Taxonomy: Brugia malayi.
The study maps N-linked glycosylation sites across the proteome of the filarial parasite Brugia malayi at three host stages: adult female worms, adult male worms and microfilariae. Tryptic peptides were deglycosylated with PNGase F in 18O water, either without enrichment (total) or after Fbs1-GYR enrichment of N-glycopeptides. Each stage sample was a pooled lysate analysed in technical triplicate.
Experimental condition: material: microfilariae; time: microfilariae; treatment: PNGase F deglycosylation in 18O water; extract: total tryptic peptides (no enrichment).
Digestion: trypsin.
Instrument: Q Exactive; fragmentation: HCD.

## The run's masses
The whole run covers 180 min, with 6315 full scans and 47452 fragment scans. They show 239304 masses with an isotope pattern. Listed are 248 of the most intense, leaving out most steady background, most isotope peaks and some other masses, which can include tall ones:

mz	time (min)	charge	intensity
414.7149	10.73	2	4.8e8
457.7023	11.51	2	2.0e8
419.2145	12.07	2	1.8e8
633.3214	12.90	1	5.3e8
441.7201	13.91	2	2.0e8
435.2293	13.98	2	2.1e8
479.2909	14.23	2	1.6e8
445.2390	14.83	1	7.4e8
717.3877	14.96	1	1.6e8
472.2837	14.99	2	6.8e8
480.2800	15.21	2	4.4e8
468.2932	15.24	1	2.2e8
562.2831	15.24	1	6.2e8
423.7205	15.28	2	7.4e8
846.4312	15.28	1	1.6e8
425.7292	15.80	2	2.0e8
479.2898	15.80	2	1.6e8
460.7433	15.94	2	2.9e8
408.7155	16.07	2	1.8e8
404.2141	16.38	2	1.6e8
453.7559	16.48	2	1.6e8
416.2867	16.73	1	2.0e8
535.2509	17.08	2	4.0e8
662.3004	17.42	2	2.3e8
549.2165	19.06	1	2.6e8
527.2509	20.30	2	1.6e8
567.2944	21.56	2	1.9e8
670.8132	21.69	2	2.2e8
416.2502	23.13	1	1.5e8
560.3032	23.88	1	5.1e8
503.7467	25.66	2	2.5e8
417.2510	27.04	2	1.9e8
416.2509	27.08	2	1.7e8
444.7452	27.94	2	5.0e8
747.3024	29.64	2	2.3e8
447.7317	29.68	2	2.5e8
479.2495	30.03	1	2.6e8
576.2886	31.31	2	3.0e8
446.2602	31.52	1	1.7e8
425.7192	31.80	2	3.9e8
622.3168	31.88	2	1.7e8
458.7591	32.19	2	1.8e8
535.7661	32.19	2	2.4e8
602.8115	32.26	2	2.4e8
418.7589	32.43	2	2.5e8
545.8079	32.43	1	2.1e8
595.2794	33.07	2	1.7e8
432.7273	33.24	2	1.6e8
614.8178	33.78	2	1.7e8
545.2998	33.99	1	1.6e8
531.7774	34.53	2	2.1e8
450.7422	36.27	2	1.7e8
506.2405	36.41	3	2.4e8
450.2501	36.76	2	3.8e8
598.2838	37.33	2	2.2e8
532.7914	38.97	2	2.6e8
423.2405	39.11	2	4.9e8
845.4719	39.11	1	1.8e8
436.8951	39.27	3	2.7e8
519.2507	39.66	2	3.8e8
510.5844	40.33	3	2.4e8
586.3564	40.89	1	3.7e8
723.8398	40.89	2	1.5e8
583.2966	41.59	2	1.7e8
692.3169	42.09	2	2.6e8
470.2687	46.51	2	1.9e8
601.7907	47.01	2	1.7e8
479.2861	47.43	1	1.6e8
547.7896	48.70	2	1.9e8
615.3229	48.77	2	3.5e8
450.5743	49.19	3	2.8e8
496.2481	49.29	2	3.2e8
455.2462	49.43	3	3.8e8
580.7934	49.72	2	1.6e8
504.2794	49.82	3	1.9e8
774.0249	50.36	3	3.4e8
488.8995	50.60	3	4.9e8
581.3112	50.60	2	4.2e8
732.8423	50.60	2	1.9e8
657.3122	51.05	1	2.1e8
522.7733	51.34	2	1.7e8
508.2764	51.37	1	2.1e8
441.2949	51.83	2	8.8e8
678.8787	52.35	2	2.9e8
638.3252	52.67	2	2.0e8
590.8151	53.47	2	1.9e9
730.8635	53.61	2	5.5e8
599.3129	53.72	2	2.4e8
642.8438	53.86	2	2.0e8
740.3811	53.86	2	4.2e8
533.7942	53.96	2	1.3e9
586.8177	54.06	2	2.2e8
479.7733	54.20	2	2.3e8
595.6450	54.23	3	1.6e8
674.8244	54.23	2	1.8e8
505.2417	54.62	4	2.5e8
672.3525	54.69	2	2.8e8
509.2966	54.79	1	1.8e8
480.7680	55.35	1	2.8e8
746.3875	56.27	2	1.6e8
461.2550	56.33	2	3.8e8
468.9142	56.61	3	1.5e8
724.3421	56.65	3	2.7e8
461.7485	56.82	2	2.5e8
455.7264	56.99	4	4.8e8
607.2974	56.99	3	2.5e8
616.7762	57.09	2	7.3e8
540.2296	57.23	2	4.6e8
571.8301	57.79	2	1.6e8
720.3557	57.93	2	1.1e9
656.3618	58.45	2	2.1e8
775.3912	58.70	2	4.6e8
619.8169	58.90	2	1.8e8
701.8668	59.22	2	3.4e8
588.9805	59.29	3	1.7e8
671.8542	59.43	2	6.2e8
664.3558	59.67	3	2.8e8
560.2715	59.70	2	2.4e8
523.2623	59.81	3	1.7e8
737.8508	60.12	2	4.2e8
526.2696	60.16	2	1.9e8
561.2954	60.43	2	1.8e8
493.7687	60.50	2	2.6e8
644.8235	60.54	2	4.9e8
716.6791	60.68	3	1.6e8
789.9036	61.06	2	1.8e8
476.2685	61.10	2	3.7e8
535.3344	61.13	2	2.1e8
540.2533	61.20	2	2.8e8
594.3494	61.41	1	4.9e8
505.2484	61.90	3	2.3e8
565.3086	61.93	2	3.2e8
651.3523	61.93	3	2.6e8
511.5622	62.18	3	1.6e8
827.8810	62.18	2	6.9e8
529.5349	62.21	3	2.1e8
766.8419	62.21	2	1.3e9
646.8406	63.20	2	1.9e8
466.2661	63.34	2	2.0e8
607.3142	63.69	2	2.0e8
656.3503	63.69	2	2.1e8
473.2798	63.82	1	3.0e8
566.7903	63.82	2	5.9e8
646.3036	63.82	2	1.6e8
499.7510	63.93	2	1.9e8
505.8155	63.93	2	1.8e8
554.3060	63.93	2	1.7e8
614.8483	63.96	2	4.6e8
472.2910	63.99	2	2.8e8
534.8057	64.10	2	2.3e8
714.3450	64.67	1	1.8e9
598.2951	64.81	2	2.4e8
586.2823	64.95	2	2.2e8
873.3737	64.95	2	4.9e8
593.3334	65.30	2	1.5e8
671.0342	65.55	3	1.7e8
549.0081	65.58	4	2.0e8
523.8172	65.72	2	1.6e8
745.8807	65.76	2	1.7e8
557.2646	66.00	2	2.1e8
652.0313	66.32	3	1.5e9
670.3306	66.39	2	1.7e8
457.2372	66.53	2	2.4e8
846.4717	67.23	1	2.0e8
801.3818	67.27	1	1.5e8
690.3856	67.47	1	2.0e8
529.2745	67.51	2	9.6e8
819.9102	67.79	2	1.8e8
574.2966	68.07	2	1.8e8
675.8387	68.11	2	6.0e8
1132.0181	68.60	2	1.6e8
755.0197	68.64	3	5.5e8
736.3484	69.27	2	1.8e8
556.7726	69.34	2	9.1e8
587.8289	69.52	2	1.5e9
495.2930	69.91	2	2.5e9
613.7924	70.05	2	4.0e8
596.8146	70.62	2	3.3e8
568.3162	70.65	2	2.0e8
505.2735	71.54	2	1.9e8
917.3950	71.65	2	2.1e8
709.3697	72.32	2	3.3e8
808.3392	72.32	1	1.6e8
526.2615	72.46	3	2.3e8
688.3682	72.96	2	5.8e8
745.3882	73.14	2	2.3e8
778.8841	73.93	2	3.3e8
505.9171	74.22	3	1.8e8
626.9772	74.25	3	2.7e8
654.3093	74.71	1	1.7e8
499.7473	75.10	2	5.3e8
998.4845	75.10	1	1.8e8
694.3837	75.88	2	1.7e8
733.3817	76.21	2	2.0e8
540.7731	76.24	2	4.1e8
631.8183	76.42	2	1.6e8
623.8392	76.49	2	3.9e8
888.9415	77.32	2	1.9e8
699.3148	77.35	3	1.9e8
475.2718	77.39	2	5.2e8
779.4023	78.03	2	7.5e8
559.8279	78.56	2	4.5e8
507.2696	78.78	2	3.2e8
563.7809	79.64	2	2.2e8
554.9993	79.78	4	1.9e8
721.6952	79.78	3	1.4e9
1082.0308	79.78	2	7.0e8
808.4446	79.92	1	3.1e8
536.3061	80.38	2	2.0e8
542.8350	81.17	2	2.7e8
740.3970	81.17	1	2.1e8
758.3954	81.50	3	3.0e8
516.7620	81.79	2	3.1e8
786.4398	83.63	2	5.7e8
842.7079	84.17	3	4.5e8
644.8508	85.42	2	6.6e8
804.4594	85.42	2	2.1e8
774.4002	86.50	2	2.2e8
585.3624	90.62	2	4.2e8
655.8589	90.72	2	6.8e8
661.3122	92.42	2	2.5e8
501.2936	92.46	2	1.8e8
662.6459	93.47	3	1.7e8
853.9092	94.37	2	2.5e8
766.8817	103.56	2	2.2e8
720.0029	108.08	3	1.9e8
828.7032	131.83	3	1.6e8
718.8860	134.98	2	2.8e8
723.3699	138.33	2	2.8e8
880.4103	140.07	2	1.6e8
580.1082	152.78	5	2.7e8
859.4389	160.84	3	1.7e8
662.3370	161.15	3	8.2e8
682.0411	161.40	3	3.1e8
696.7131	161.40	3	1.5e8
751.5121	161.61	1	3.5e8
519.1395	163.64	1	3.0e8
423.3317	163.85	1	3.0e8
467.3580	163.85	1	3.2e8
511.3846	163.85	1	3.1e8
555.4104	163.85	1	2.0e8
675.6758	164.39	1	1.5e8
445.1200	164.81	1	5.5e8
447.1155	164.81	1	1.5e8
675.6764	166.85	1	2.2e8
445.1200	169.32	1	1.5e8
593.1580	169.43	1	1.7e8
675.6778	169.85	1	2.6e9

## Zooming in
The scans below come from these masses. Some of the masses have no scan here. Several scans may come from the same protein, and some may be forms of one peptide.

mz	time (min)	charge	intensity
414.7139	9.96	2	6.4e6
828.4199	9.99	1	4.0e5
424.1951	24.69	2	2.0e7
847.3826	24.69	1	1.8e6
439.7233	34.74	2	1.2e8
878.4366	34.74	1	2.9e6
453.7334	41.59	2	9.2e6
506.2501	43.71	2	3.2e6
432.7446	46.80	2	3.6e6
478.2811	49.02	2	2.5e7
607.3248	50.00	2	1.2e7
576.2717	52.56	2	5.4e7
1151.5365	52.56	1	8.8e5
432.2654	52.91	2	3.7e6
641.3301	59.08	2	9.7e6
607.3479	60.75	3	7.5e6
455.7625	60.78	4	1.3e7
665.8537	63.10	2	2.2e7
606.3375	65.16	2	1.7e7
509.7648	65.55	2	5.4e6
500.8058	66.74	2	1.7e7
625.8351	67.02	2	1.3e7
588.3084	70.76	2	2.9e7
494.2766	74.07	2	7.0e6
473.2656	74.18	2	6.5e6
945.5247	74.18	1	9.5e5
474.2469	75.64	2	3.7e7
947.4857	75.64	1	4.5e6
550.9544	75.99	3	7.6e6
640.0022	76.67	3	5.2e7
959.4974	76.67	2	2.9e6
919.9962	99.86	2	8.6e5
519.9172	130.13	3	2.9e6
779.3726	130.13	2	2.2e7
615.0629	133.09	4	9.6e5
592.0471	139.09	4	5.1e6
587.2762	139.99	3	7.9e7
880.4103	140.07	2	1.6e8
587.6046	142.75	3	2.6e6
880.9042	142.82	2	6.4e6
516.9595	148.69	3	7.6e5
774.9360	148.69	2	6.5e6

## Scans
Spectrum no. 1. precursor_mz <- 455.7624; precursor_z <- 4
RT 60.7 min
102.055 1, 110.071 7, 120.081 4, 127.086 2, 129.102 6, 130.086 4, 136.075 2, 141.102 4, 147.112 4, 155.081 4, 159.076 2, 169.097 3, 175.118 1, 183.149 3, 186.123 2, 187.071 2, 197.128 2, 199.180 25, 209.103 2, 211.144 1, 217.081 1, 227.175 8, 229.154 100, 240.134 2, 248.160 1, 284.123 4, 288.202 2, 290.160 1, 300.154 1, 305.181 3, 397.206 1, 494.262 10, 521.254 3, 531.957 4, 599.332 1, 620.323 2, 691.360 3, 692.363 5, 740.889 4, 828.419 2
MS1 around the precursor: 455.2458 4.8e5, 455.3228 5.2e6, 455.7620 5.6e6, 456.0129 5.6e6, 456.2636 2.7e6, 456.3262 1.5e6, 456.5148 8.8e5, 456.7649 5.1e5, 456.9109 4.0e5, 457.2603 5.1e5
What each peak is:
102.06,imm. E
110.07,imm. H
129.10,y1-H2O+
130.09,y1-NH3+
147.11,y1+
199.18,a2+
209.10,y4-NH3++
227.18,b2+
248.16,y2+
284.12,int. PGE
300.15,int. GEL
305.18,y3+
397.21,int. LPGE
494.26,y14+++
521.25,y5+
531.96,y15+++
599.33,y11++
620.32,y6+
691.36,y7+
692.36,y13++
740.89,y14++
828.42,y8+
Sequence: LILPGELAK(cam)HAVSEGTK
Match confidence: speculative, 35%
Other candidates: LLLPGELAK(cam)HAVSEGTK - speculative, 35%; LILPGELAKH(cam)AVSEGTK - speculative, 5%

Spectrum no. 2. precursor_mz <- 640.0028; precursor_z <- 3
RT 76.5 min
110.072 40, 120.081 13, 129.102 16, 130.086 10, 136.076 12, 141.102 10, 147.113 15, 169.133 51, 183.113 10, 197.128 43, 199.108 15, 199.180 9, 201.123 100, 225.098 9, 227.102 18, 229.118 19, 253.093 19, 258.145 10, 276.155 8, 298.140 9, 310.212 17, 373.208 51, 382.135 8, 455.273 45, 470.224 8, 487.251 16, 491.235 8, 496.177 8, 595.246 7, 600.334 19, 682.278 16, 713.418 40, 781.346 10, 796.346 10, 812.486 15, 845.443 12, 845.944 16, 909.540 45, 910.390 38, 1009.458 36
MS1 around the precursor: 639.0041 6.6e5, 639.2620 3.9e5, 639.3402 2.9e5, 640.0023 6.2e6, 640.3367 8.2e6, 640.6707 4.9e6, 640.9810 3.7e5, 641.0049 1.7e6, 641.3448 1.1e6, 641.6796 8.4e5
What each peak is:
110.07,imm. H
129.10,y1-H2O+
130.09,y1-NH3+
147.11,y1+
169.13,int. VP-CO
197.13,int. VP
199.11,int. PE-CO
201.12,a2+
225.10,int. DH-CO
227.10,int. PE
229.12,b2+
253.09,int. DH
258.15,y2-H2O+
276.16,y2+
298.14,b3-H2O+
310.21,int. PVI
373.21,y3+
382.14,int. DHE
455.27,y8++
470.22,y4-NH3+
487.25,y4+
496.18,int. DHEN
600.33,y5+
713.42,y6+
796.35,b7+
812.49,y7+
845.44,y15++
845.94,y15++ M+1
909.54,y8+
910.39,b8+
1009.46,b9+
Sequence: DLSVDHENVPVILNPEK
Match confidence: firm, 99%
Other candidates: nothing close

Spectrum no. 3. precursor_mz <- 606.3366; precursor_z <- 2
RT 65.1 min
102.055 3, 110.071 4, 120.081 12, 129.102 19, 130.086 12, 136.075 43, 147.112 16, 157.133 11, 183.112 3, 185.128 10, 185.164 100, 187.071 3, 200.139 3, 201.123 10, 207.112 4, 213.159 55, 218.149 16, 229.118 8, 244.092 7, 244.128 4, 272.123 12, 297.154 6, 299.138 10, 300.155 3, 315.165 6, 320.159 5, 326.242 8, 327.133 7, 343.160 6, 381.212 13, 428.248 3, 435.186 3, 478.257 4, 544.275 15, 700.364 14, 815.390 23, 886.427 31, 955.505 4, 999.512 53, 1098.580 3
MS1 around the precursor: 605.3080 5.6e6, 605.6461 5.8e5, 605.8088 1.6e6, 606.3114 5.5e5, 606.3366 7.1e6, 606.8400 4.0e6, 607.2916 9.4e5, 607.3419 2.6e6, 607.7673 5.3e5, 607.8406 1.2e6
What each peak is:
129.10,y1-H2O+
130.09,y1-NH3+
136.08,imm. Y
147.11,y1+
157.13,int. LA-CO
185.13,int. LA
185.16,a2+
187.07,int. AD
200.14,y2-H2O+
201.12,y2-NH3+
213.16,b2+
218.15,y2+
244.09,int. ADG
272.12,int. DGV
299.14,int. YY-CO
300.16,int. LAD
320.16,int. GVY
326.24,b3+
327.13,int. YY
343.16,int. ADGV
381.21,y3+
435.19,int. DGVY
544.28,y4+
700.36,y6+
815.39,y7+
886.43,y8+
999.51,y9+
1098.58,y10+
Sequence: LVLADGVYYAK
Match confidence: firm, 99%
Other candidates: nothing close

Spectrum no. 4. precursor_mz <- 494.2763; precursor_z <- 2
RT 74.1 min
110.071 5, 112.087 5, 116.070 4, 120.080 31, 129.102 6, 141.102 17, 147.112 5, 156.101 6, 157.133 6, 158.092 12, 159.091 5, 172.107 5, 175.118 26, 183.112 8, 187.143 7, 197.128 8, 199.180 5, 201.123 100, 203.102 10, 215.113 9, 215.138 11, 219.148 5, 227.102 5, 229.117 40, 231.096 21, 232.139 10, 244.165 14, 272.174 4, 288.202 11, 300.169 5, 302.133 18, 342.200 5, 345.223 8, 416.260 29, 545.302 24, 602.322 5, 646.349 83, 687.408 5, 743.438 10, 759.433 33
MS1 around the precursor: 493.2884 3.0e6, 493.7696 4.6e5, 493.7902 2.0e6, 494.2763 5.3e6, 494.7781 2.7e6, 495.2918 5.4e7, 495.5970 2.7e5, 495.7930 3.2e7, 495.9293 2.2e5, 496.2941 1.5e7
What each peak is:
112.09,imm. R-NH3
158.09,y1-NH3+
175.12,y1+
187.14,int. IT-CO
197.13,int. IT-H2O
201.12,a2+
203.10,int. TE-CO
215.11,y2-NH3+
215.14,int. IT
229.12,b2+
231.10,int. TE
232.14,y2+
302.13,int. TEA
342.20,b3+
345.22,y3+
416.26,y4+
545.30,y5+
646.35,y6+
759.43,y7+
Sequence: DLITEAIGR
Match confidence: firm, 99%
Other candidates: nothing close

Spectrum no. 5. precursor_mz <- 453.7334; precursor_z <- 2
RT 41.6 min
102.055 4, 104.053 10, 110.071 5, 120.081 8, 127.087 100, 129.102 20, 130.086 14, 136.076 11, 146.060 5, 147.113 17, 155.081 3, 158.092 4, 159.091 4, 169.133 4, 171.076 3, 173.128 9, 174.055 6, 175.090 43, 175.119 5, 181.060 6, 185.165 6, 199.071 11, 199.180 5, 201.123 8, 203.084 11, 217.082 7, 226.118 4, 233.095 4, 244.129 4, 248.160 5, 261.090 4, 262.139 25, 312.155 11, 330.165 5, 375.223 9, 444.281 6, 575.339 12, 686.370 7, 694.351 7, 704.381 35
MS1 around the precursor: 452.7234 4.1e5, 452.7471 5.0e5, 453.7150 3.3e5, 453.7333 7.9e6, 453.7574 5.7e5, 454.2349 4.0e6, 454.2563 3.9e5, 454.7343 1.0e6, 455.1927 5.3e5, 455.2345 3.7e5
What each peak is:
102.06,imm. E
104.05,imm. M
129.10,y1-H2O+
130.09,y1-NH3+
147.11,y1+
173.13,int. SL-CO
175.09,a2+
199.07,int. ES-H2O
201.12,int. SL
203.08,b2+
217.08,int. ES
233.10,int. ME-CO
244.13,y2-H2O+
261.09,int. ME
262.14,y2+
312.16,int. ESL-H2O
330.17,int. ESL
375.22,y3+
575.34,y5+
686.37,y6-H2O+
704.38,y6+
Sequence: AMESLIDK
Match confidence: firm, 99%
Other candidates: nothing close

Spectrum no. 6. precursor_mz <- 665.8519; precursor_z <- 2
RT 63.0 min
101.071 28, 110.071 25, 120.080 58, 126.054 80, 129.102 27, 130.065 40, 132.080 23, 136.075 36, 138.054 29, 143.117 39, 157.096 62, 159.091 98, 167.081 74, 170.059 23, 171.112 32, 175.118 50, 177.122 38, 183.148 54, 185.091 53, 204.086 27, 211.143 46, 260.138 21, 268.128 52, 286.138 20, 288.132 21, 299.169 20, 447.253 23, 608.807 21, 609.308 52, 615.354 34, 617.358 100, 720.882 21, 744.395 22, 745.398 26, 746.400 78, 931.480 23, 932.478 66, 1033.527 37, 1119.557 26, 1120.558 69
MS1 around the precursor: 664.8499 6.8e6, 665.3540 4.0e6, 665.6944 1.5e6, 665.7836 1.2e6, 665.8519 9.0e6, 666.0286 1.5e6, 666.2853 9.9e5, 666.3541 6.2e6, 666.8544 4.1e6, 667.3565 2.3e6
What each peak is:
101.07,imm. Q
159.09,imm. W
175.12,y1+
183.15,a2+
211.14,b2+
615.35,y6+
744.40,y7+
745.40,y7+ M+1
746.40,y7+ M+2
Sequence: LPSTWEGIQAAR picked at isotope +2
Match confidence: tentative, 60%
Other candidates: nothing close

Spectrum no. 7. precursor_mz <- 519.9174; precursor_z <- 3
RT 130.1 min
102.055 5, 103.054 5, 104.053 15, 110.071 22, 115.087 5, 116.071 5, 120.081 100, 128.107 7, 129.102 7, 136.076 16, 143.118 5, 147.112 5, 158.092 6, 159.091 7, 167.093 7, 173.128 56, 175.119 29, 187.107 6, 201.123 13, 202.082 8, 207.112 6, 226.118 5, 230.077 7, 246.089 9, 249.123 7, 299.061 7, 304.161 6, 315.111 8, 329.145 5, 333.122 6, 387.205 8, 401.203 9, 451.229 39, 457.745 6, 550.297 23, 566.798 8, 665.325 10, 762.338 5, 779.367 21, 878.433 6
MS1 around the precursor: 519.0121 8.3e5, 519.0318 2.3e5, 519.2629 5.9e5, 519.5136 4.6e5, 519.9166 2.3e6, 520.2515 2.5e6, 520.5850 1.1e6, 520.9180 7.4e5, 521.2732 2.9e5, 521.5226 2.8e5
What each peak is:
102.06,imm. E
104.05,imm. M
120.08,imm. F
158.09,y1-NH3+
173.13,a2+
175.12,y1+
201.12,b2+
202.08,int. NS
226.12,y3++
230.08,int. ND
246.09,int. MN
304.16,y2+
315.11,int. MNS-H2O
329.15,int. VND
333.12,int. MNS
451.23,y3+
550.30,y4+
665.33,y5+
779.37,b7+
878.43,y7+
Sequence: SIMNSFVNDVFER
Match confidence: firm, 99%
Other candidates: nothing close

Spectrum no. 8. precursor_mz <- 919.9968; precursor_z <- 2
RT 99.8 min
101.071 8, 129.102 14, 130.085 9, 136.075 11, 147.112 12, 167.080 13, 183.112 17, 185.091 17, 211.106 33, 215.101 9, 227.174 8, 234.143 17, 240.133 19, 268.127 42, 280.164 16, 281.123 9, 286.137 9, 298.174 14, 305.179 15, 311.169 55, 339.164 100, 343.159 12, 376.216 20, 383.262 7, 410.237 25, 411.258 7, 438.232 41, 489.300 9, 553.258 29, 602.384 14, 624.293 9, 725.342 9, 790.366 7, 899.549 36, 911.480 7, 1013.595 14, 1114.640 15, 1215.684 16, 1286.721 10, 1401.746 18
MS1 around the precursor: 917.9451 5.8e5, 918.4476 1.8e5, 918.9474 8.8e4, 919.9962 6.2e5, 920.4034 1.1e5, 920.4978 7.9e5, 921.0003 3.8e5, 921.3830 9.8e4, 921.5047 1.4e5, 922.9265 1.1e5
What each peak is:
101.07,imm. Q
129.10,y1-H2O+
130.09,y1-NH3+
147.11,y1+
167.08,int. PS-H2O
183.11,a2+
185.09,int. PS
211.11,b2+
215.10,int. VD
227.17,int. IL
234.14,y2+
240.13,a3+
268.13,b3+
280.16,int. PSI-H2O
286.14,int. AVD
298.17,int. PSI
305.18,y3+
311.17,a4+
339.16,b4+
343.16,int. GAVD
376.22,y4+
410.24,a5+
411.26,int. PSIL
438.23,b5+
489.30,y5+
553.26,b6+
602.38,y6+
624.29,b7+
725.34,b8+
899.55,y9+
911.48,prec-NH3++
1013.60,y10+
1114.64,y11+
1215.68,y12+
1286.72,y13+
1401.75,y14+
Sequence: (pyro)-QVGAVDATTNPSILLAASK
Match confidence: firm, 99%
Other candidates: nothing close

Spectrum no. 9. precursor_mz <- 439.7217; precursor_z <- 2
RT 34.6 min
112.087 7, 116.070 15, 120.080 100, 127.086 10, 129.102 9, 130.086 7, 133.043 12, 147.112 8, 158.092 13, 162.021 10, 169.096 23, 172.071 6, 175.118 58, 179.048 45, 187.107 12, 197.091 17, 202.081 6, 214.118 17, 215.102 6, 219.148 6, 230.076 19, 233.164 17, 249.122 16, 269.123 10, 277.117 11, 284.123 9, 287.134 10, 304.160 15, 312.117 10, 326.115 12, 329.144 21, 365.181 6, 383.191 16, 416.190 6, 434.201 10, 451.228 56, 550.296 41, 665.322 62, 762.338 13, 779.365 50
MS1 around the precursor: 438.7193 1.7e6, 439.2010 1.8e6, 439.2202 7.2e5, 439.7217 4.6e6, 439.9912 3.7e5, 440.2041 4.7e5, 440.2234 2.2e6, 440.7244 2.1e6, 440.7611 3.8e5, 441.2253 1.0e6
Compared with scan 7, this peptide measures about 679.30 Da lighter. Recurring here: that scan's y1+, y2+, y3+, y4+ and y5+.
What each peak is:
112.09,imm. R-NH3
120.08,imm. F
158.09,y1-NH3+
175.12,y1+
187.11,int. DV-CO
197.09,b2-NH3+
202.08,int. ND-CO
214.12,b2+
215.10,int. DV
230.08,int. ND
249.12,int. FE-CO
277.12,int. FE
287.13,y2-NH3+
304.16,y2+
312.12,b3-NH3+
329.14,b3+
434.20,y3-NH3+
451.23,y3+
550.30,y4+
665.32,y5+
762.34,y6-NH3+
779.37,y6+
Sequence: VNDVFER
Match confidence: firm, 99%
Other candidates: nothing close

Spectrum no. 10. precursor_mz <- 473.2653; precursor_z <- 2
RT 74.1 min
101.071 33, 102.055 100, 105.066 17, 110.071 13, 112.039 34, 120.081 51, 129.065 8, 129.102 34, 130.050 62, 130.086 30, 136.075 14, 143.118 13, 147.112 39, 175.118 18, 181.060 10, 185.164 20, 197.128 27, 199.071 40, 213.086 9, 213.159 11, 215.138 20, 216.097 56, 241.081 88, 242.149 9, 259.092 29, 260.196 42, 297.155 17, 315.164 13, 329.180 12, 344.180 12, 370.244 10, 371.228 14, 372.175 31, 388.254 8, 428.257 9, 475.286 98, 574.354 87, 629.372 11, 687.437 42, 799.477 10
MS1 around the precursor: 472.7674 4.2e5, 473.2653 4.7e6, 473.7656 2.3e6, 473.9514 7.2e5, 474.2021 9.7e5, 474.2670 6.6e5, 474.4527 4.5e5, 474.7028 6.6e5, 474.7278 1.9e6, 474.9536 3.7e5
What each peak is:
101.07,imm. Q
102.06,a1+
129.10,y1-H2O+
130.05,b1+
130.09,y1-NH3+
147.11,y1+
185.16,int. LV-CO
213.16,int. LV
216.10,int. SQ
241.08,b2-H2O+
242.15,int. QL
259.09,b2+
260.20,y2+
297.16,int. VSQ-H2O
315.16,int. VSQ
329.18,int. SQL
344.18,a3+
370.24,y3-H2O+
371.23,y3-NH3+
372.18,b3+
388.25,y3+
475.29,y4+
574.35,y5+
687.44,y6+
Sequence: (ac)-SELVSQLK
Match confidence: firm, 99%
Other candidates: nothing close

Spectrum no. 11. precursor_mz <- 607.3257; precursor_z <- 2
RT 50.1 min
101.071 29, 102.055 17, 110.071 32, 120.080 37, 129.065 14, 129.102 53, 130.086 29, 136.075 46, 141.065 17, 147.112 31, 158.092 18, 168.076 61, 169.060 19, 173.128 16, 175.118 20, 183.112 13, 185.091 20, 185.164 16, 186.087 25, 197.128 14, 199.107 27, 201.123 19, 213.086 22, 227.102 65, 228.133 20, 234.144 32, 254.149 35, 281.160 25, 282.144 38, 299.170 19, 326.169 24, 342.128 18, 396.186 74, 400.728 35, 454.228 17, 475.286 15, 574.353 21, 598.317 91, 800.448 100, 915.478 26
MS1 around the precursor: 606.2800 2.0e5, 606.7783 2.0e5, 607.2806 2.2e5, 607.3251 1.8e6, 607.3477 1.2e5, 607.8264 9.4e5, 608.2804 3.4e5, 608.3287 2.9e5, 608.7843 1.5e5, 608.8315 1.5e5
What each peak is:
101.07,a1+
102.06,imm. E
129.10,y1-H2O+
130.09,y1-NH3+
147.11,y1+
158.09,a2+
168.08,b2-H2O+
169.06,b2-NH3+
173.13,int. LS-CO
183.11,int. LS-H2O
185.09,int. DP-CO
186.09,b2+
199.11,int. PE-CO
201.12,int. LS
213.09,int. DP
227.10,int. PE
228.13,int. VQ
234.14,y2+
281.16,b3-H2O+
282.14,b3-NH3+
299.17,b3+
326.17,int. IDP
342.13,int. DPE
396.19,b4-H2O+
400.73,y7++
454.23,int. PEVQ
475.29,y4+
574.35,y5+
598.32,prec-H2O++
800.45,y7+
915.48,y8+
Sequence: QGIDPEVQLSK
Match confidence: firm, 99%
Other candidates: nothing close

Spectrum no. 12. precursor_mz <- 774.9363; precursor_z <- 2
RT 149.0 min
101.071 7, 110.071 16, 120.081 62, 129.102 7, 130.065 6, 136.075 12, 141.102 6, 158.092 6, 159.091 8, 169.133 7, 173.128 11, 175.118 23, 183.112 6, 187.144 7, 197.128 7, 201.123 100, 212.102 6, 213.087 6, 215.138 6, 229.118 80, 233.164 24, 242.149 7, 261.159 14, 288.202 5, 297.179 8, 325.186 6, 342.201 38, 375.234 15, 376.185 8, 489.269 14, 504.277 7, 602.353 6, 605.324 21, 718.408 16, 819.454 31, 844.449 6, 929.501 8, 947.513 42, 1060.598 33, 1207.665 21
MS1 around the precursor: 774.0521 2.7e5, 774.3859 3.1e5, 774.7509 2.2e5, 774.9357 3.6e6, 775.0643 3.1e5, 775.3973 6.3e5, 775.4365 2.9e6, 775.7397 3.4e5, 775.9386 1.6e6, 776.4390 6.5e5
What each peak is:
101.07,imm. Q
120.08,imm. F
158.09,y1-NH3+
175.12,y1+
187.14,int. TL-CO
197.13,int. TL-H2O
201.12,a2+
215.14,int. TL
229.12,b2+
233.16,int. LF-CO
242.15,int. LQ
261.16,int. LF
288.20,y2+
342.20,b3+
375.23,y3+
489.27,b4+
504.28,y4+
602.35,b5+
605.32,y5+
718.41,y6+
819.45,y7+
929.50,y8-H2O+
947.51,y8+
1060.60,y9+
1207.67,y10+
Sequence: DLLFLQTLTESIR
Match confidence: firm, 99%
Other candidates: nothing close

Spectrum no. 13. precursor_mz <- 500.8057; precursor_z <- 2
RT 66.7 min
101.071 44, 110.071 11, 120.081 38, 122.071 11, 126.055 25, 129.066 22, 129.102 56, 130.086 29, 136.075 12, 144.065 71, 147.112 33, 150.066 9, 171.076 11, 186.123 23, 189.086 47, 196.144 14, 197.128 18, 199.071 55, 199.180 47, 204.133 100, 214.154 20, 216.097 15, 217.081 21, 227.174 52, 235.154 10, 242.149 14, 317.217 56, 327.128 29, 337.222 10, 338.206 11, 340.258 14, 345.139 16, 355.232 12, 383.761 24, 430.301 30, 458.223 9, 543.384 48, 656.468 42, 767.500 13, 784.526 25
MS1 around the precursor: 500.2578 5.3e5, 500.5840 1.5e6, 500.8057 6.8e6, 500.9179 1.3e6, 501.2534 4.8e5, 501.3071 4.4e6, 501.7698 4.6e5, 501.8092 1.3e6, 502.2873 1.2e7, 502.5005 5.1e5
What each peak is:
101.07,imm. Q
129.10,y1-H2O+
130.09,y1-NH3+
147.11,y1+
186.12,y2-H2O+
189.09,a2+
199.07,b2-H2O+
199.18,int. IL-CO
204.13,y2+
214.15,int. QI-CO
217.08,b2+
227.17,int. IL
242.15,int. QI
317.22,y3+
327.13,b3-H2O+
340.26,int. ILL
345.14,b3+
355.23,int. QIL
430.30,y4+
458.22,b4+
543.38,y5+
656.47,y6+
767.50,y7-NH3+
784.53,y7+
Sequence: DTQILLIGK
Match confidence: firm, 99%
Other candidates: nothing close

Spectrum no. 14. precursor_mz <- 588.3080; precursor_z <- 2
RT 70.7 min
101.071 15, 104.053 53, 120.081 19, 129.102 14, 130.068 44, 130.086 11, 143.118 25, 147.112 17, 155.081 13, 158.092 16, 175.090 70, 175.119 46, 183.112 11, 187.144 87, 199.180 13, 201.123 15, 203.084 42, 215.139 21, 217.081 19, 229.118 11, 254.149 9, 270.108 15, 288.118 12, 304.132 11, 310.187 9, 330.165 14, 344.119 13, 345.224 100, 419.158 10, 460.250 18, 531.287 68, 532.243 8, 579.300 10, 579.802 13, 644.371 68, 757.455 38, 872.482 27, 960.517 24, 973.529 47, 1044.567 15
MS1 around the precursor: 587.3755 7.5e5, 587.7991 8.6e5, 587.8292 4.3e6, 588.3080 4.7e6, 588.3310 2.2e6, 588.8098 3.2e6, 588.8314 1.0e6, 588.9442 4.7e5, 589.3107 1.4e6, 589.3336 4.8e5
What each peak is:
104.05,imm. M
158.09,y1-NH3+
175.09,a2+
175.12,y1+
201.12,int. DL-CO
203.08,b2+
217.08,int. TD
229.12,int. DL
270.11,int. ATD-H2O
288.12,int. ATD
304.13,b3+
330.17,int. TDL
345.22,y3+
419.16,b4+
460.25,y4+
531.29,y5+
532.24,b5+
579.30,prec-H2O++
579.80,prec-H2O++ M+1
644.37,y6+
757.46,y7+
872.48,y8+
973.53,y9+
1044.57,y10+
Sequence: MATDLLADGIR
Match confidence: firm, 99%
Other candidates: nothing close

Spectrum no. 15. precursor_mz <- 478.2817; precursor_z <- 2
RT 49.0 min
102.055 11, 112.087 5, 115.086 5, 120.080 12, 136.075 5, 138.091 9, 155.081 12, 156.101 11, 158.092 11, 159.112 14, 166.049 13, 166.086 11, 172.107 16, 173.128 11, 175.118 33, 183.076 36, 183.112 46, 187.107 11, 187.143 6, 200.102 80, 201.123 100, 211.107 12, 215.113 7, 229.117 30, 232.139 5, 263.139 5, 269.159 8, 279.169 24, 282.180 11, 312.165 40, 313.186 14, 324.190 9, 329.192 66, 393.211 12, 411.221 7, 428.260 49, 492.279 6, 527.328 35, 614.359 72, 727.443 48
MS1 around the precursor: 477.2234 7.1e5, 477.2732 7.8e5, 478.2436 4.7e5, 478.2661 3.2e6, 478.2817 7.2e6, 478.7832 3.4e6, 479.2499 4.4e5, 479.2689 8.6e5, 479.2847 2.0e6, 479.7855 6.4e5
What each peak is:
102.06,a1+
112.09,imm. R-NH3
155.08,int. PG
158.09,y1-NH3+
159.11,int. SV-CO
175.12,y1+
187.11,int. SV
201.12,a2+
211.11,b2-H2O+
215.11,y2-NH3+
229.12,b2+
232.14,y2+
312.17,y3-NH3+
324.19,b3-H2O+
329.19,y3+
411.22,b4-H2O+
428.26,y4+
527.33,y5+
614.36,y6+
727.44,y7+
Sequence: EVLSVVPGR
Match confidence: firm, 99%
Other candidates: nothing close

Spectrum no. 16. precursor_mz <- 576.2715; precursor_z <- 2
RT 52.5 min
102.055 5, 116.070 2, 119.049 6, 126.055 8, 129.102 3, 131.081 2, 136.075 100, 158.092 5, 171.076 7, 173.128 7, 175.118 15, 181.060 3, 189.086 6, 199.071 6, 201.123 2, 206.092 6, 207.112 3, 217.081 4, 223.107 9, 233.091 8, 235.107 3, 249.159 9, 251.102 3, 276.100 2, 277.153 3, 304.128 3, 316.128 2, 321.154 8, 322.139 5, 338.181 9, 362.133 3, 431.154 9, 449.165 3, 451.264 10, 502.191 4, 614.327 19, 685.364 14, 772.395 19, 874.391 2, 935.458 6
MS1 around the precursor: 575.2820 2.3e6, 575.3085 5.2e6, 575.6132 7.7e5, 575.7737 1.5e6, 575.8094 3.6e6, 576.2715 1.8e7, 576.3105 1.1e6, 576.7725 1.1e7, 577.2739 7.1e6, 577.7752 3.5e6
What each peak is:
102.06,a1+
136.08,imm. Y
158.09,y1-NH3+
175.12,y1+
189.09,a2+
199.07,b2-H2O+
207.11,int. AY-CO
217.08,b2+
223.11,int. SY-CO
233.09,int. SY-H2O
235.11,int. AY
249.16,int. YI-CO
251.10,int. SY
277.15,int. YI
304.13,int. YSA-H2O
321.15,y2-NH3+
322.14,int. YSA
338.18,y2+
362.13,b3-H2O+
449.17,b4-H2O+
451.26,y3+
614.33,y4+
685.36,y5+
772.40,y6+
935.46,y7+
Sequence: ESYSAYIYR
Match confidence: firm, 99%
Other candidates: nothing close

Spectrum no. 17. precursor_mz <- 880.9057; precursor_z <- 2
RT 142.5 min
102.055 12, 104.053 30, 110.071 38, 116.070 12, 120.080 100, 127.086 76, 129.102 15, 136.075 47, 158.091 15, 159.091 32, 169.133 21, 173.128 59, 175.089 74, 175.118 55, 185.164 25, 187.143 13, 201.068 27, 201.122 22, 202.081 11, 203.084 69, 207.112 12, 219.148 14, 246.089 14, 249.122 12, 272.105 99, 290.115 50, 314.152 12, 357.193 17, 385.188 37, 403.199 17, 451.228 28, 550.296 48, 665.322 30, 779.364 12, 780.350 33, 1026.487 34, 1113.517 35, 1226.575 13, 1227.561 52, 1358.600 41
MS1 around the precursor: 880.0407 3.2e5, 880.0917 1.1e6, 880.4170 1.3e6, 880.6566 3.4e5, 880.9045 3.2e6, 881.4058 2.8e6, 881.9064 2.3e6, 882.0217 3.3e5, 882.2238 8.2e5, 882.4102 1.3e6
Relative to scan 7, the neutral mass is about 203.07 Da heavier. The peaks in common include scan 7's y1+, y3+, y4+ and y5+.
What each peak is:
102.06,imm. E
104.05,imm. M
120.08,imm. F
158.09,y1-NH3+
173.13,int. SI-CO
175.09,a2+
175.12,y1+
201.12,int. SI
202.08,int. NS
203.08,b2+
246.09,int. MN
272.11,b3-H2O+
290.12,b3+
385.19,b4-H2O+
403.20,b4+
451.23,y3+
550.30,y4+
665.32,y5+
780.35,y6+
1026.49,y8+
1113.52,y9+
1227.56,y10+
1358.60,y11+
Sequence: AMSIMNSFVN(deam)DVFER
Match confidence: good, 95%
Other candidates: nothing close

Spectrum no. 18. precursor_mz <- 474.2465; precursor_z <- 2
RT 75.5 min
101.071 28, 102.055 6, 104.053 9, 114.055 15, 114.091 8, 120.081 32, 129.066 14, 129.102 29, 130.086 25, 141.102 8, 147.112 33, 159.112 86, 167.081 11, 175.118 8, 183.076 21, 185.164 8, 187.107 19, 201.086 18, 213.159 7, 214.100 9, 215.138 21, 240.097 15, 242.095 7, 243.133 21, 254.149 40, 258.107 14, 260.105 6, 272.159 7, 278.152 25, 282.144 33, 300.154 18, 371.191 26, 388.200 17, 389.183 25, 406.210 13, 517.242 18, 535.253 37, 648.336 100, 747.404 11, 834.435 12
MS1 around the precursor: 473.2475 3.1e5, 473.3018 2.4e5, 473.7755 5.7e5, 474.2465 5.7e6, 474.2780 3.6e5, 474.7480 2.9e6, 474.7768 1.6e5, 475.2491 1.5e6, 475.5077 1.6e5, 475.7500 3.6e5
What each peak is:
101.07,imm. Q
102.06,imm. E
104.05,imm. M
114.06,b1+
129.10,y1-H2O+
130.09,y1-NH3+
147.11,y1+
159.11,int. SV-CO
183.08,b2-H2O+
185.16,int. VL-CO
187.11,int. SV
201.09,b2+
213.16,int. VL
215.14,int. LE-CO
240.10,int. EQ-H2O
243.13,int. LE
258.11,int. EQ
260.11,int. QM
272.16,a3+
278.15,y2+
282.14,b3-H2O+
300.15,b3+
371.19,int. LEQ
388.20,y3-H2O+
389.18,y3-NH3+
406.21,y3+
517.24,y4-H2O+
535.25,y4+
648.34,y5+
747.40,y6+
834.44,y7+
Sequence: (ac)-ASVLEQMK
Match confidence: firm, 99%
Other candidates: nothing close

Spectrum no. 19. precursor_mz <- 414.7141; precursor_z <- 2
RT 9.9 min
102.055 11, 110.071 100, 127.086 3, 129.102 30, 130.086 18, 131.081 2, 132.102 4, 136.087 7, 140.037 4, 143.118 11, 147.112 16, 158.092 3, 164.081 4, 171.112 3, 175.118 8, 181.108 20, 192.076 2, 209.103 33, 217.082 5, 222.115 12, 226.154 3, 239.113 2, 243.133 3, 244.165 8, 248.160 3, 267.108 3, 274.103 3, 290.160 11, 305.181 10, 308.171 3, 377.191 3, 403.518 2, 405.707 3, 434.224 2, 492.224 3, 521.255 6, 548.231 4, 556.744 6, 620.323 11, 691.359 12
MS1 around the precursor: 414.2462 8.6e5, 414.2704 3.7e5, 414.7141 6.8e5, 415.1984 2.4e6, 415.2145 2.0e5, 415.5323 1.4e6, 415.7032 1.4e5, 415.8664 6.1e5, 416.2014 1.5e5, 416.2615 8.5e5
What each peak is:
102.06,imm. E
110.07,imm. H
129.10,y1-H2O+
130.09,y1-NH3+
143.12,int. AV-CO
147.11,y1+
171.11,int. AV
181.11,a2+
209.10,b2+
217.08,int. SE
248.16,y2+
274.10,int. SEG
290.16,b3-H2O+
305.18,y3+
308.17,b3+
377.19,b4-H2O+
405.71,prec-H2O++
434.22,y4+
521.26,y5+
620.32,y6+
691.36,y7+
Sequence: HAVSEGTK
Match confidence: firm, 99%
Other candidates: nothing close

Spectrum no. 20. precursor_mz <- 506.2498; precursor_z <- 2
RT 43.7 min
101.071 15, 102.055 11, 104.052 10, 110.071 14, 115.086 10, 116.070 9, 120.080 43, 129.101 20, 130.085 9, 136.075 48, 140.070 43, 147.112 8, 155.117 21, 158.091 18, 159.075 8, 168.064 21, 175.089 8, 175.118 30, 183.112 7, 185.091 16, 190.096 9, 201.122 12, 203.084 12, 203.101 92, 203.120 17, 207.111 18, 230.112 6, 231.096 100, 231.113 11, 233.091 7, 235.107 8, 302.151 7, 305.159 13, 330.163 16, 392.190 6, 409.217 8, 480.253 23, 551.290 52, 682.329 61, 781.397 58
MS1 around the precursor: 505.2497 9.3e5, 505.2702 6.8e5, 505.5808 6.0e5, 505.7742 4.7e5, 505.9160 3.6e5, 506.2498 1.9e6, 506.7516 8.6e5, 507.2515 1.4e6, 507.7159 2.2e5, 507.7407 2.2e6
What each peak is:
102.06,imm. E
104.05,imm. M
120.08,imm. F
158.09,y1-NH3+
159.08,int. AS
175.09,int. MA-CO
175.12,y1+
203.08,int. MA
203.10,a2+
203.12,int. VM-CO
207.11,int. SF-CO
230.11,int. AAS
231.10,b2+
231.11,int. VM
235.11,int. SF
302.15,int. VMA
305.16,y2-NH3+
330.16,b3+
392.19,y3-NH3+
409.22,y3+
480.25,y4+
551.29,y5+
682.33,y6+
781.40,y7+
Sequence: TEVMAASFR
Match confidence: firm, 99%
Other candidates: nothing close

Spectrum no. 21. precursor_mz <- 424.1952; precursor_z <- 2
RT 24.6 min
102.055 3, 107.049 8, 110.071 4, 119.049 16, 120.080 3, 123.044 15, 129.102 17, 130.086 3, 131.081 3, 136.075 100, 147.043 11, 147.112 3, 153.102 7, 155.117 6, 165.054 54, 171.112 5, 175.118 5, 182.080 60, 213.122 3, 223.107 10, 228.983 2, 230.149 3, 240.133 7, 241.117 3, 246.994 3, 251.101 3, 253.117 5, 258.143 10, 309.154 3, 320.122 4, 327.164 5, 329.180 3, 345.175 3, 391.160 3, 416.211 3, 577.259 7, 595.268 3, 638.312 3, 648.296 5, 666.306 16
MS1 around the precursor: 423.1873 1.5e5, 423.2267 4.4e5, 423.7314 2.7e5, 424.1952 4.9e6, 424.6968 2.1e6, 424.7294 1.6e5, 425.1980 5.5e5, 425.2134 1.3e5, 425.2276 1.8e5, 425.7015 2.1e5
What each peak is:
102.06,imm. E
136.08,imm. Y
182.08,y1+
223.11,int. SY-CO
230.15,a2+
240.13,b2-H2O+
241.12,b2-NH3+
251.10,int. SY
253.12,y2+
258.14,b2+
327.16,b3-H2O+
345.18,b3+
577.26,b5-H2O+
595.27,b5+
638.31,a6+
648.30,b6-H2O+
666.31,b6+
Sequence: KESYSAY
Match confidence: good, 95%
Other candidates: nothing close

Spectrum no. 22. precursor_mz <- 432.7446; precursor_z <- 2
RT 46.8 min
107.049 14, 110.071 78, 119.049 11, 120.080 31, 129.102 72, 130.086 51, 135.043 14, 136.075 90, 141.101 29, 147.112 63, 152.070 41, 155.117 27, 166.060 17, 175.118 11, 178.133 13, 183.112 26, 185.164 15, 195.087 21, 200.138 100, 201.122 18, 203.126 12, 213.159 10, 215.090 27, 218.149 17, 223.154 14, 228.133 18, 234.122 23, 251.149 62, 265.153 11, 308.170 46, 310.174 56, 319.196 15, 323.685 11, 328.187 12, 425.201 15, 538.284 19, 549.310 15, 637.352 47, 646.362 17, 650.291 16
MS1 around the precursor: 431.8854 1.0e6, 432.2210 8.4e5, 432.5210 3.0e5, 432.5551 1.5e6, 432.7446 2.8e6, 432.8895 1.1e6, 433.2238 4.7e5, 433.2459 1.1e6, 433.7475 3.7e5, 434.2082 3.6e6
What each peak is:
129.10,y1-H2O+
130.09,y1-NH3+
136.08,imm. Y
147.11,y1+
200.14,a2+
228.13,b2+
310.17,y2+
328.19,int. VLD
425.20,y3+
538.28,y4+
637.35,y5+
Sequence: NIVLDYK
Match confidence: firm, 99%
Other candidates: nothing close

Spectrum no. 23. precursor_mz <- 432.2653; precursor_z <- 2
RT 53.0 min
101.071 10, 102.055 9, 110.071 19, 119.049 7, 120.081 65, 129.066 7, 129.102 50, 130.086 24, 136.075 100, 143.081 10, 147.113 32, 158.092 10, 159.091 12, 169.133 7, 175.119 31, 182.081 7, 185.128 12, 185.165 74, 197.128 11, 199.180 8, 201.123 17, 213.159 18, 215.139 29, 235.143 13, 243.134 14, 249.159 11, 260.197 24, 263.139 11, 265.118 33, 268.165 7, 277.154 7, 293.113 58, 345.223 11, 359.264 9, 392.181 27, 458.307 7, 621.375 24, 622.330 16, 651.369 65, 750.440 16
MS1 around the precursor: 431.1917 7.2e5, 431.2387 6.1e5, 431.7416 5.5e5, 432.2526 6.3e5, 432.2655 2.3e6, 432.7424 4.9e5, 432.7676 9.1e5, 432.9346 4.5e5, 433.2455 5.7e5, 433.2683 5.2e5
What each peak is:
102.06,imm. E
129.10,y1-H2O+
130.09,y1-NH3+
136.08,imm. Y
147.11,y1+
185.17,a2+
213.16,b2+
260.20,y2+
359.26,y3+
392.18,int. VYE
651.37,y5+
750.44,y6+
Sequence: LVYEVLK
Match confidence: good, 85%
Other candidates: nothing close

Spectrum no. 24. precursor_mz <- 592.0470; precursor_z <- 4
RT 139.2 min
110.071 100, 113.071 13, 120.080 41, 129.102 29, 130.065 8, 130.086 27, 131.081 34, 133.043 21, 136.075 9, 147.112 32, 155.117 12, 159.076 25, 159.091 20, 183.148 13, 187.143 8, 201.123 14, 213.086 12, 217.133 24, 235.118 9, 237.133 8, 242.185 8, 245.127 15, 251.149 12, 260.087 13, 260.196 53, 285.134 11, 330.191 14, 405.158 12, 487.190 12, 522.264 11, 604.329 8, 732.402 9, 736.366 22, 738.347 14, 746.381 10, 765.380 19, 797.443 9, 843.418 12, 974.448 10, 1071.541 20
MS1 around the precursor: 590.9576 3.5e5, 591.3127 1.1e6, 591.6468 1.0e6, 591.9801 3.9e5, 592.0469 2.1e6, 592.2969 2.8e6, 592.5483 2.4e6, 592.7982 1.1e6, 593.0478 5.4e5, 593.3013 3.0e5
What each peak is:
110.07,imm. H
120.08,imm. F
129.10,y1-H2O+
130.09,y1-NH3+
131.08,a2+
133.04,imm. C(cam)
147.11,y1+
159.08,b2+
213.09,int. PD
217.13,int. PF-CO
235.12,int. HP
237.13,int. VH
242.19,y2-H2O+
245.13,int. PF
251.15,int. LH
260.09,int. SGD
260.20,y2+
285.13,int. HF
405.16,int. PFC(cam)
487.19,int. HFSD
736.37,y19+++
738.35,y12++
746.38,y6+
765.38,y20+++
843.42,y14++
1071.54,y9+
Sequence: ASGDLVHPLPFC(cam)PDLHFSDLK
Match confidence: good, 90%
Other candidates: nothing close

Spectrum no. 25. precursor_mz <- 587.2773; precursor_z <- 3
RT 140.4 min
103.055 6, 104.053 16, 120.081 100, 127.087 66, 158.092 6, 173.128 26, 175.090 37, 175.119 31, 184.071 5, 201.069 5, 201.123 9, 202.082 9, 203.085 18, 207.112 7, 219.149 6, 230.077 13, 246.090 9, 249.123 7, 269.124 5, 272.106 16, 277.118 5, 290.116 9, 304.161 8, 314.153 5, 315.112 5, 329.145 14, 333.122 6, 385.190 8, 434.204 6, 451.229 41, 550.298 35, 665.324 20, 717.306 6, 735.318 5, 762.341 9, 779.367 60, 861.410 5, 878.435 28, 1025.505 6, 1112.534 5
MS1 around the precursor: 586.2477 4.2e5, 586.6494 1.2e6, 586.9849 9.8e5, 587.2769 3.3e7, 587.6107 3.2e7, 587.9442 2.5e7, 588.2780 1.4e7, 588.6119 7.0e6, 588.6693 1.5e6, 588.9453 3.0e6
Compared with scan 17, this peptide measures about 0.99 Da lighter. Recurring here: that scan's b2+, b3+, y1+, y3+, y4+ and y5+. Moved by the same mass: scan 17's y6+ to 779.37, y8+ to 1025.51, y9+ to 1112.53.
What each peak is:
104.05,imm. M
120.08,imm. F
158.09,y1-NH3+
173.13,int. SI-CO
175.09,a2+
175.12,y1+
184.07,int. NS-H2O
201.12,int. SI
202.08,int. NS
203.09,b2+
230.08,int. ND
246.09,int. MN
249.12,int. FE-CO
272.11,b3-H2O+
277.12,int. FE
290.12,b3+
304.16,y2+
315.11,int. MNS-H2O
329.15,int. VND
333.12,int. MNS
385.19,b4-H2O+
434.20,y3-NH3+
451.23,y3+
550.30,y4+
665.32,y5+
717.31,b7-H2O+
735.32,b7+
762.34,y6-NH3+
779.37,y6+
861.41,y7-NH3+
878.44,y7+
1025.51,y8+
1112.53,y9+
Sequence: AMSIMNSFVNDVFER
Match confidence: firm, 99%
Other candidates: nothing close

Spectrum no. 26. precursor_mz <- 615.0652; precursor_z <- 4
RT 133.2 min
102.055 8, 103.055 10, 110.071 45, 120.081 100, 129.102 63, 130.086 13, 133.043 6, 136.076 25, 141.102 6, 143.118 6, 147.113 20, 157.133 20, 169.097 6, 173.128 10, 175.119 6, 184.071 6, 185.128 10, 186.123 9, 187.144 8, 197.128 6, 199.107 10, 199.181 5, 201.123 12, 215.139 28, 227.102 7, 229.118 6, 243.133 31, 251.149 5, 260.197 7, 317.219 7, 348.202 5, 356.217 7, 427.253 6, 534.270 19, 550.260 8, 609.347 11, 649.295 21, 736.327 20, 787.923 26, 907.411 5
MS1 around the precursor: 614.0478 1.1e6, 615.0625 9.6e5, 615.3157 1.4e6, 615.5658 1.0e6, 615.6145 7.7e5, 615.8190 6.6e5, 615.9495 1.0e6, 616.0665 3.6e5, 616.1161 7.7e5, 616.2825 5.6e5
What each peak is:
102.06,imm. E
110.07,imm. H
120.08,imm. F
129.10,y1-H2O+
130.09,y1-NH3+
133.04,imm. C(cam)
147.11,y1+
157.13,int. IA-CO
185.13,int. IA
201.12,int. LD-CO
215.14,a2+
229.12,int. LD
243.13,b2+
251.15,int. HL
260.20,y2+
317.22,y3+
356.22,b3+
427.25,b4+
534.27,y5+
550.26,int. PSHLD
609.35,b11++
649.30,y6+
736.33,y7+
787.92,b14++
Sequence: LEIALKPSHLDIEDFSDGC(cam)GLK
Match confidence: firm, 99%
Other candidates: nothing close

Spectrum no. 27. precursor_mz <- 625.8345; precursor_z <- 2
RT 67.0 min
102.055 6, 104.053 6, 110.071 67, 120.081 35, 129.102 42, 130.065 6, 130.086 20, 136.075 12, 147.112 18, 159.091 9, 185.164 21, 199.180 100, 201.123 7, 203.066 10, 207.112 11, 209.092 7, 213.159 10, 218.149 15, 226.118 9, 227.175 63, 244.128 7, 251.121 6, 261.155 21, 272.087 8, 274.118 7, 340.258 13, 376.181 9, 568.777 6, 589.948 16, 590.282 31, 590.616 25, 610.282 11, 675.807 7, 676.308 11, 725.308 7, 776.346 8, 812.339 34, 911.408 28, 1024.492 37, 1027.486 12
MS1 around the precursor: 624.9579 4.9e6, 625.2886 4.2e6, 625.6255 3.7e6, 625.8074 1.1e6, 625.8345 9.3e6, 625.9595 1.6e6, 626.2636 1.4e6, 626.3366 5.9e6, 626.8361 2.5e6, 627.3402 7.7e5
What each peak is:
120.08,imm. F
129.10,y1-H2O+
130.09,y1-NH3+
147.11,y1+
185.16,int. IV-CO
199.18,a2+
203.07,int. SD
213.16,int. IV
227.18,b2+
244.13,y2-NH3+
261.16,y2+
340.26,b3+
376.18,y3+
610.28,y5+
725.31,y6+
812.34,y7+
911.41,y8+
1024.49,y9+
Sequence: LIIVSDSFDNK
Match confidence: firm, 99%
Other candidates: nothing close

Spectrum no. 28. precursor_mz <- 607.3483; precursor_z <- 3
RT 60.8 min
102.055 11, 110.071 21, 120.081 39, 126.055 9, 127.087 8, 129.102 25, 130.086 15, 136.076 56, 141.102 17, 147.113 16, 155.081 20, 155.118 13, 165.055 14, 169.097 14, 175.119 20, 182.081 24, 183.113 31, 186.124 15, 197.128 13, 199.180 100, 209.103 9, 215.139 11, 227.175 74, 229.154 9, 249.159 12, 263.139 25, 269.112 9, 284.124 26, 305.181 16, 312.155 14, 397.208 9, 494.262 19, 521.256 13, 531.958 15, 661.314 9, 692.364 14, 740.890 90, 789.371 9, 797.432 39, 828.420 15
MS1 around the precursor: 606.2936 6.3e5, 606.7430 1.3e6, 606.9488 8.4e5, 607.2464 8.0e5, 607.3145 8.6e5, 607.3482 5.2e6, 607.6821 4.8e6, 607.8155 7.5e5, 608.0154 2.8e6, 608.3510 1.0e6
What each peak is:
102.06,imm. E
110.07,imm. H
127.09,int. PG-CO
129.10,y1-H2O+
130.09,y1-NH3+
147.11,y1+
155.08,int. PG
199.18,a2+
209.10,y4-NH3++
227.18,b2+
284.12,int. PGE
305.18,y3+
397.21,int. LPGE
494.26,y14+++
521.26,y5+
531.96,y15+++
692.36,y13++
740.89,y14++
797.43,y15++
828.42,y8+
Sequence: LILPGELAK(cam)HAVSEGTK
Match confidence: speculative, 15%
Other candidates: LLLPGELAK(cam)HAVSEGTK - speculative, 15%
I/L variants: identical fragment masses.

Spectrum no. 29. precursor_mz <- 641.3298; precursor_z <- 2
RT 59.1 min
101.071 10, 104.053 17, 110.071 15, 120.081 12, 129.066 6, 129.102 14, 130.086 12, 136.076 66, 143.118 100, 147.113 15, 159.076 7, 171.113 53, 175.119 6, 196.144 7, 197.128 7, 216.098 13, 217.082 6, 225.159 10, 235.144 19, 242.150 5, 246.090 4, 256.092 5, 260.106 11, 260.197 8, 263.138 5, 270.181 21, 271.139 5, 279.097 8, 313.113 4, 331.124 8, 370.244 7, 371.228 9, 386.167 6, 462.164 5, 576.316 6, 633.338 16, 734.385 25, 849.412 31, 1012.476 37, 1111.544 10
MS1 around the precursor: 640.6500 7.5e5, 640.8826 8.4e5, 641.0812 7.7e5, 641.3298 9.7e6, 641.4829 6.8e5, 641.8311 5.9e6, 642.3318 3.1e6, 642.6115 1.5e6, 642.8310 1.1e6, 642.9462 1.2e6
What each peak is:
101.07,imm. Q
104.05,imm. M
129.10,y1-H2O+
130.09,y1-NH3+
136.08,imm. Y
143.12,a2+
147.11,y1+
159.08,int. TG
171.11,b2+
216.10,int. TGG
217.08,int. DT
235.14,int. VY-CO
242.15,int. QI
246.09,int. GGM
260.11,int. MQ
260.20,y2+
263.14,int. VY
270.18,b3+
279.10,int. YD
331.12,int. DTGG
370.24,y3-H2O+
371.23,y3-NH3+
576.32,y5+
633.34,y6+
734.39,y7+
849.41,y8+
1012.48,y9+
1111.54,y10+
Sequence: GIVYDTGGMQIK
Match confidence: firm, 99%
Other candidates: nothing close

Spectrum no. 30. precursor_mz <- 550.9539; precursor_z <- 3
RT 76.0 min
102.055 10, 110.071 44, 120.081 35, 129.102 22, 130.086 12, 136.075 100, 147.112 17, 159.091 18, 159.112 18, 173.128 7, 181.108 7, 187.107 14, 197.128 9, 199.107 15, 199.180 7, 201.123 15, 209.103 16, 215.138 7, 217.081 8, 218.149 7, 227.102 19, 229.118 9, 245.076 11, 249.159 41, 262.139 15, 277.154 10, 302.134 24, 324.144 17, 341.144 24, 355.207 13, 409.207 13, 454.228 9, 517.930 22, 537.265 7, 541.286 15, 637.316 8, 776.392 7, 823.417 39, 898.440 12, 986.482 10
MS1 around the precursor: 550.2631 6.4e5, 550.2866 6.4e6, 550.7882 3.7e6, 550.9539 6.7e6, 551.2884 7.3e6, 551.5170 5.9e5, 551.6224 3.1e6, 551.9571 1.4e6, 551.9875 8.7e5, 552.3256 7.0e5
What each peak is:
102.06,imm. E
110.07,imm. H
129.10,y1-H2O+
130.09,y1-NH3+
147.11,y1+
159.09,imm. W
197.13,b2+
201.12,y2-NH3+
218.15,y2+
341.14,int. PEN
355.21,y3+
454.23,int. PENL
517.93,y13+++
541.29,y4+
637.32,b6-NH3+
776.39,y13++
898.44,y7+
Sequence: VPENLTVDELWHAK
Match confidence: firm, 99%
Other candidates: nothing close

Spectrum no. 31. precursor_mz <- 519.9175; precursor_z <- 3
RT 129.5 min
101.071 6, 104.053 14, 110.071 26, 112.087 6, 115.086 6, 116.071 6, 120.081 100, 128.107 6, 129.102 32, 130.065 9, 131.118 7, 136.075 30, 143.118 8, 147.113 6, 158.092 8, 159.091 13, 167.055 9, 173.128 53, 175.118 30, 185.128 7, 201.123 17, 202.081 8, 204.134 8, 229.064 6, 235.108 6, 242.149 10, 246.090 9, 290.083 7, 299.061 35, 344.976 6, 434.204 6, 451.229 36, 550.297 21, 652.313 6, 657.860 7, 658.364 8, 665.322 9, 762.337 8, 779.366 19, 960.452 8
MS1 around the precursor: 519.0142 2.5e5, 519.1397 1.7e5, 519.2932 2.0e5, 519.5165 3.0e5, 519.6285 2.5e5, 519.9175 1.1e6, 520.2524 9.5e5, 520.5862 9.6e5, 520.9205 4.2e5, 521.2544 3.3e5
The same precursor as scan 7. Shared peaks include scan 7's b2+, b7+, y1+, y3+, y4+ and y5+.
What each peak is:
104.05,imm. M
112.09,imm. R-NH3
120.08,imm. F
158.09,y1-NH3+
173.13,a2+
175.12,y1+
201.12,b2+
202.08,int. NS
235.11,int. SF
246.09,int. MN
434.20,y3-NH3+
451.23,y3+
550.30,y4+
665.32,y5+
779.37,b7+
Sequence: SIMNSFVNDVFER
Match confidence: firm, 99%
Other candidates: nothing close

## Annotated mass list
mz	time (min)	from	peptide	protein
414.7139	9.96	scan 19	HAVSEGTK	Histone H2B (A0A0K0J7V2)
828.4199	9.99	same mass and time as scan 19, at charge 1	HAVSEGTK	Histone H2B (A0A0K0J7V2)
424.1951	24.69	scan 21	KESYSAY	Histone H2B (A0A0K0J7V2)
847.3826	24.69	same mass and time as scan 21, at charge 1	KESYSAY	Histone H2B (A0A0K0J7V2)
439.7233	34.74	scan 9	VNDVFER	Histone H2B (A0A0K0J7V2)
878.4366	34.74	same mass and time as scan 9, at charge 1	VNDVFER	Histone H2B (A0A0K0J7V2)
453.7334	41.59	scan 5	AMESLIDK	bma-tald-1
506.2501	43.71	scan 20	TEVMAASFR	bma-tald-1
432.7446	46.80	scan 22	NIVLDYK	Bma-sfxn-1.5
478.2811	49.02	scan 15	EVLSVVPGR	bma-tald-1
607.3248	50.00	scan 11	QGIDPEVQLSK	bma-lap-1
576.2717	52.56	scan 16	ESYSAYIYR	Histone H2B (A0A0K0J7V2)
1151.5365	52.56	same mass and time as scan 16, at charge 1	ESYSAYIYR	Histone H2B (A0A0K0J7V2)
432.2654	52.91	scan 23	LVYEVLK	Bm5749 (A0A0I9N866)
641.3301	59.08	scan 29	GIVYDTGGMQIK	bma-lap-1
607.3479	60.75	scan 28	LILPGELAK(cam)HAVSEGTK (only a guess)	Histone H2B (A0A0K0J7V2), if the peptide is right
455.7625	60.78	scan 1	LILPGELAK(cam)HAVSEGTK (only a guess)	Histone H2B (A0A0K0J7V2), if the peptide is right
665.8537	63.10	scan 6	LPSTWEGIQAAR picked at isotope +2 (uncertain)	bma-tald-1, if the peptide is right
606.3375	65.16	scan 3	LVLADGVYYAK	bma-lap-1
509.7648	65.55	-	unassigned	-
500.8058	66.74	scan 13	DTQILLIGK	bma-lap-1
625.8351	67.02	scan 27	LIIVSDSFDNK	Bm5749 (A0A0I9N866)
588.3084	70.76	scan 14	MATDLLADGIR	bma-tald-1
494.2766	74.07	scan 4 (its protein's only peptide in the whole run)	DLITEAIGR	Bm1_50845 (rests on one peptide)
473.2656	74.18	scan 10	(ac)-SELVSQLK	Bma-sfxn-1.5
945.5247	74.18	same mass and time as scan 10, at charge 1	(ac)-SELVSQLK	Bma-sfxn-1.5
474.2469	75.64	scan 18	(ac)-ASVLEQMK	bma-tald-1
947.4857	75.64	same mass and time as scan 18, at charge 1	(ac)-ASVLEQMK	bma-tald-1
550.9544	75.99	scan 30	VPENLTVDELWHAK	Bma-sfxn-1.5
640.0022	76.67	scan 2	DLSVDHENVPVILNPEK	bma-tald-1
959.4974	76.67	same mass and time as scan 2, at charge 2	DLSVDHENVPVILNPEK	bma-tald-1
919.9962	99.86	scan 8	(pyro)-QVGAVDATTNPSILLAASK	bma-tald-1
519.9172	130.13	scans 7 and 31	SIMNSFVNDVFER	Histone H2B (A0A0K0J7V2)
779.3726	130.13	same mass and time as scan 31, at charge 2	SIMNSFVNDVFER	Histone H2B (A0A0K0J7V2)
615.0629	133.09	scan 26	LEIALKPSHLDIEDFSDGC(cam)GLK	Bm5749 (A0A0I9N866)
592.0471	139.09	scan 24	ASGDLVHPLPFC(cam)PDLHFSDLK	bma-lap-1
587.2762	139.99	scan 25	AMSIMNSFVNDVFER	Histone H2B (A0A0K0J7V2)
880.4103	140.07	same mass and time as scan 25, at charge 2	AMSIMNSFVNDVFER	Histone H2B (A0A0K0J7V2)
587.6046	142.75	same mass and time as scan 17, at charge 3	AMSIMNSFVN(deam)DVFER	Histone H2B (A0A0K0J7V2)
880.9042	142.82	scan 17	AMSIMNSFVN(deam)DVFER	Histone H2B (A0A0K0J7V2)
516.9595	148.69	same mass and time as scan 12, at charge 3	DLLFLQTLTESIR	bma-lap-1
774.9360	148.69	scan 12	DLLFLQTLTESIR	bma-lap-1

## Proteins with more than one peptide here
- Scans 2, 5, 8, 14, 15, 18 and 20: 7 peptides of Transaldolase (bma-tald-1, A0A0K0IZT0). These scans cover residues 2-9, 26-44, 86-94, 223-231, 254-270, 295-305 and 313-320 of its 322 residues. Scan 6 may belong here too.
- Scans 3, 11, 12, 13, 24 and 29: 6 peptides of Aminopeptidase ZK353.6 in chromosome III, putative (bma-lap-1, A0A0J9XW25). These scans cover residues 30-49, 188-200, 283-294, 369-379 and 425-445 of its 523 residues.
- Scans 7, 9, 16, 17, 19, 21, 25 and 31: 6 peptides of Histone H2B (Bm2874, A0A0K0J7V2). These scans cover residues 133-142, 157-171 and 208-215 of its 224 residues. Scans 1 and 28 may belong here too.
- Scans 10, 22 and 30: 3 peptides of Sidoreflexin (Bma-sfxn-1.5, A0A0H5S7M5). These scans cover residues 13-20, 63-69 and 74-87 of its 336 residues.
- Scans 23, 26 and 27: 3 peptides of Bm5749 (Bm5749, A0A0I9N866). These scans cover residues 48-69, 72-82 and 90-96 of its 134 residues.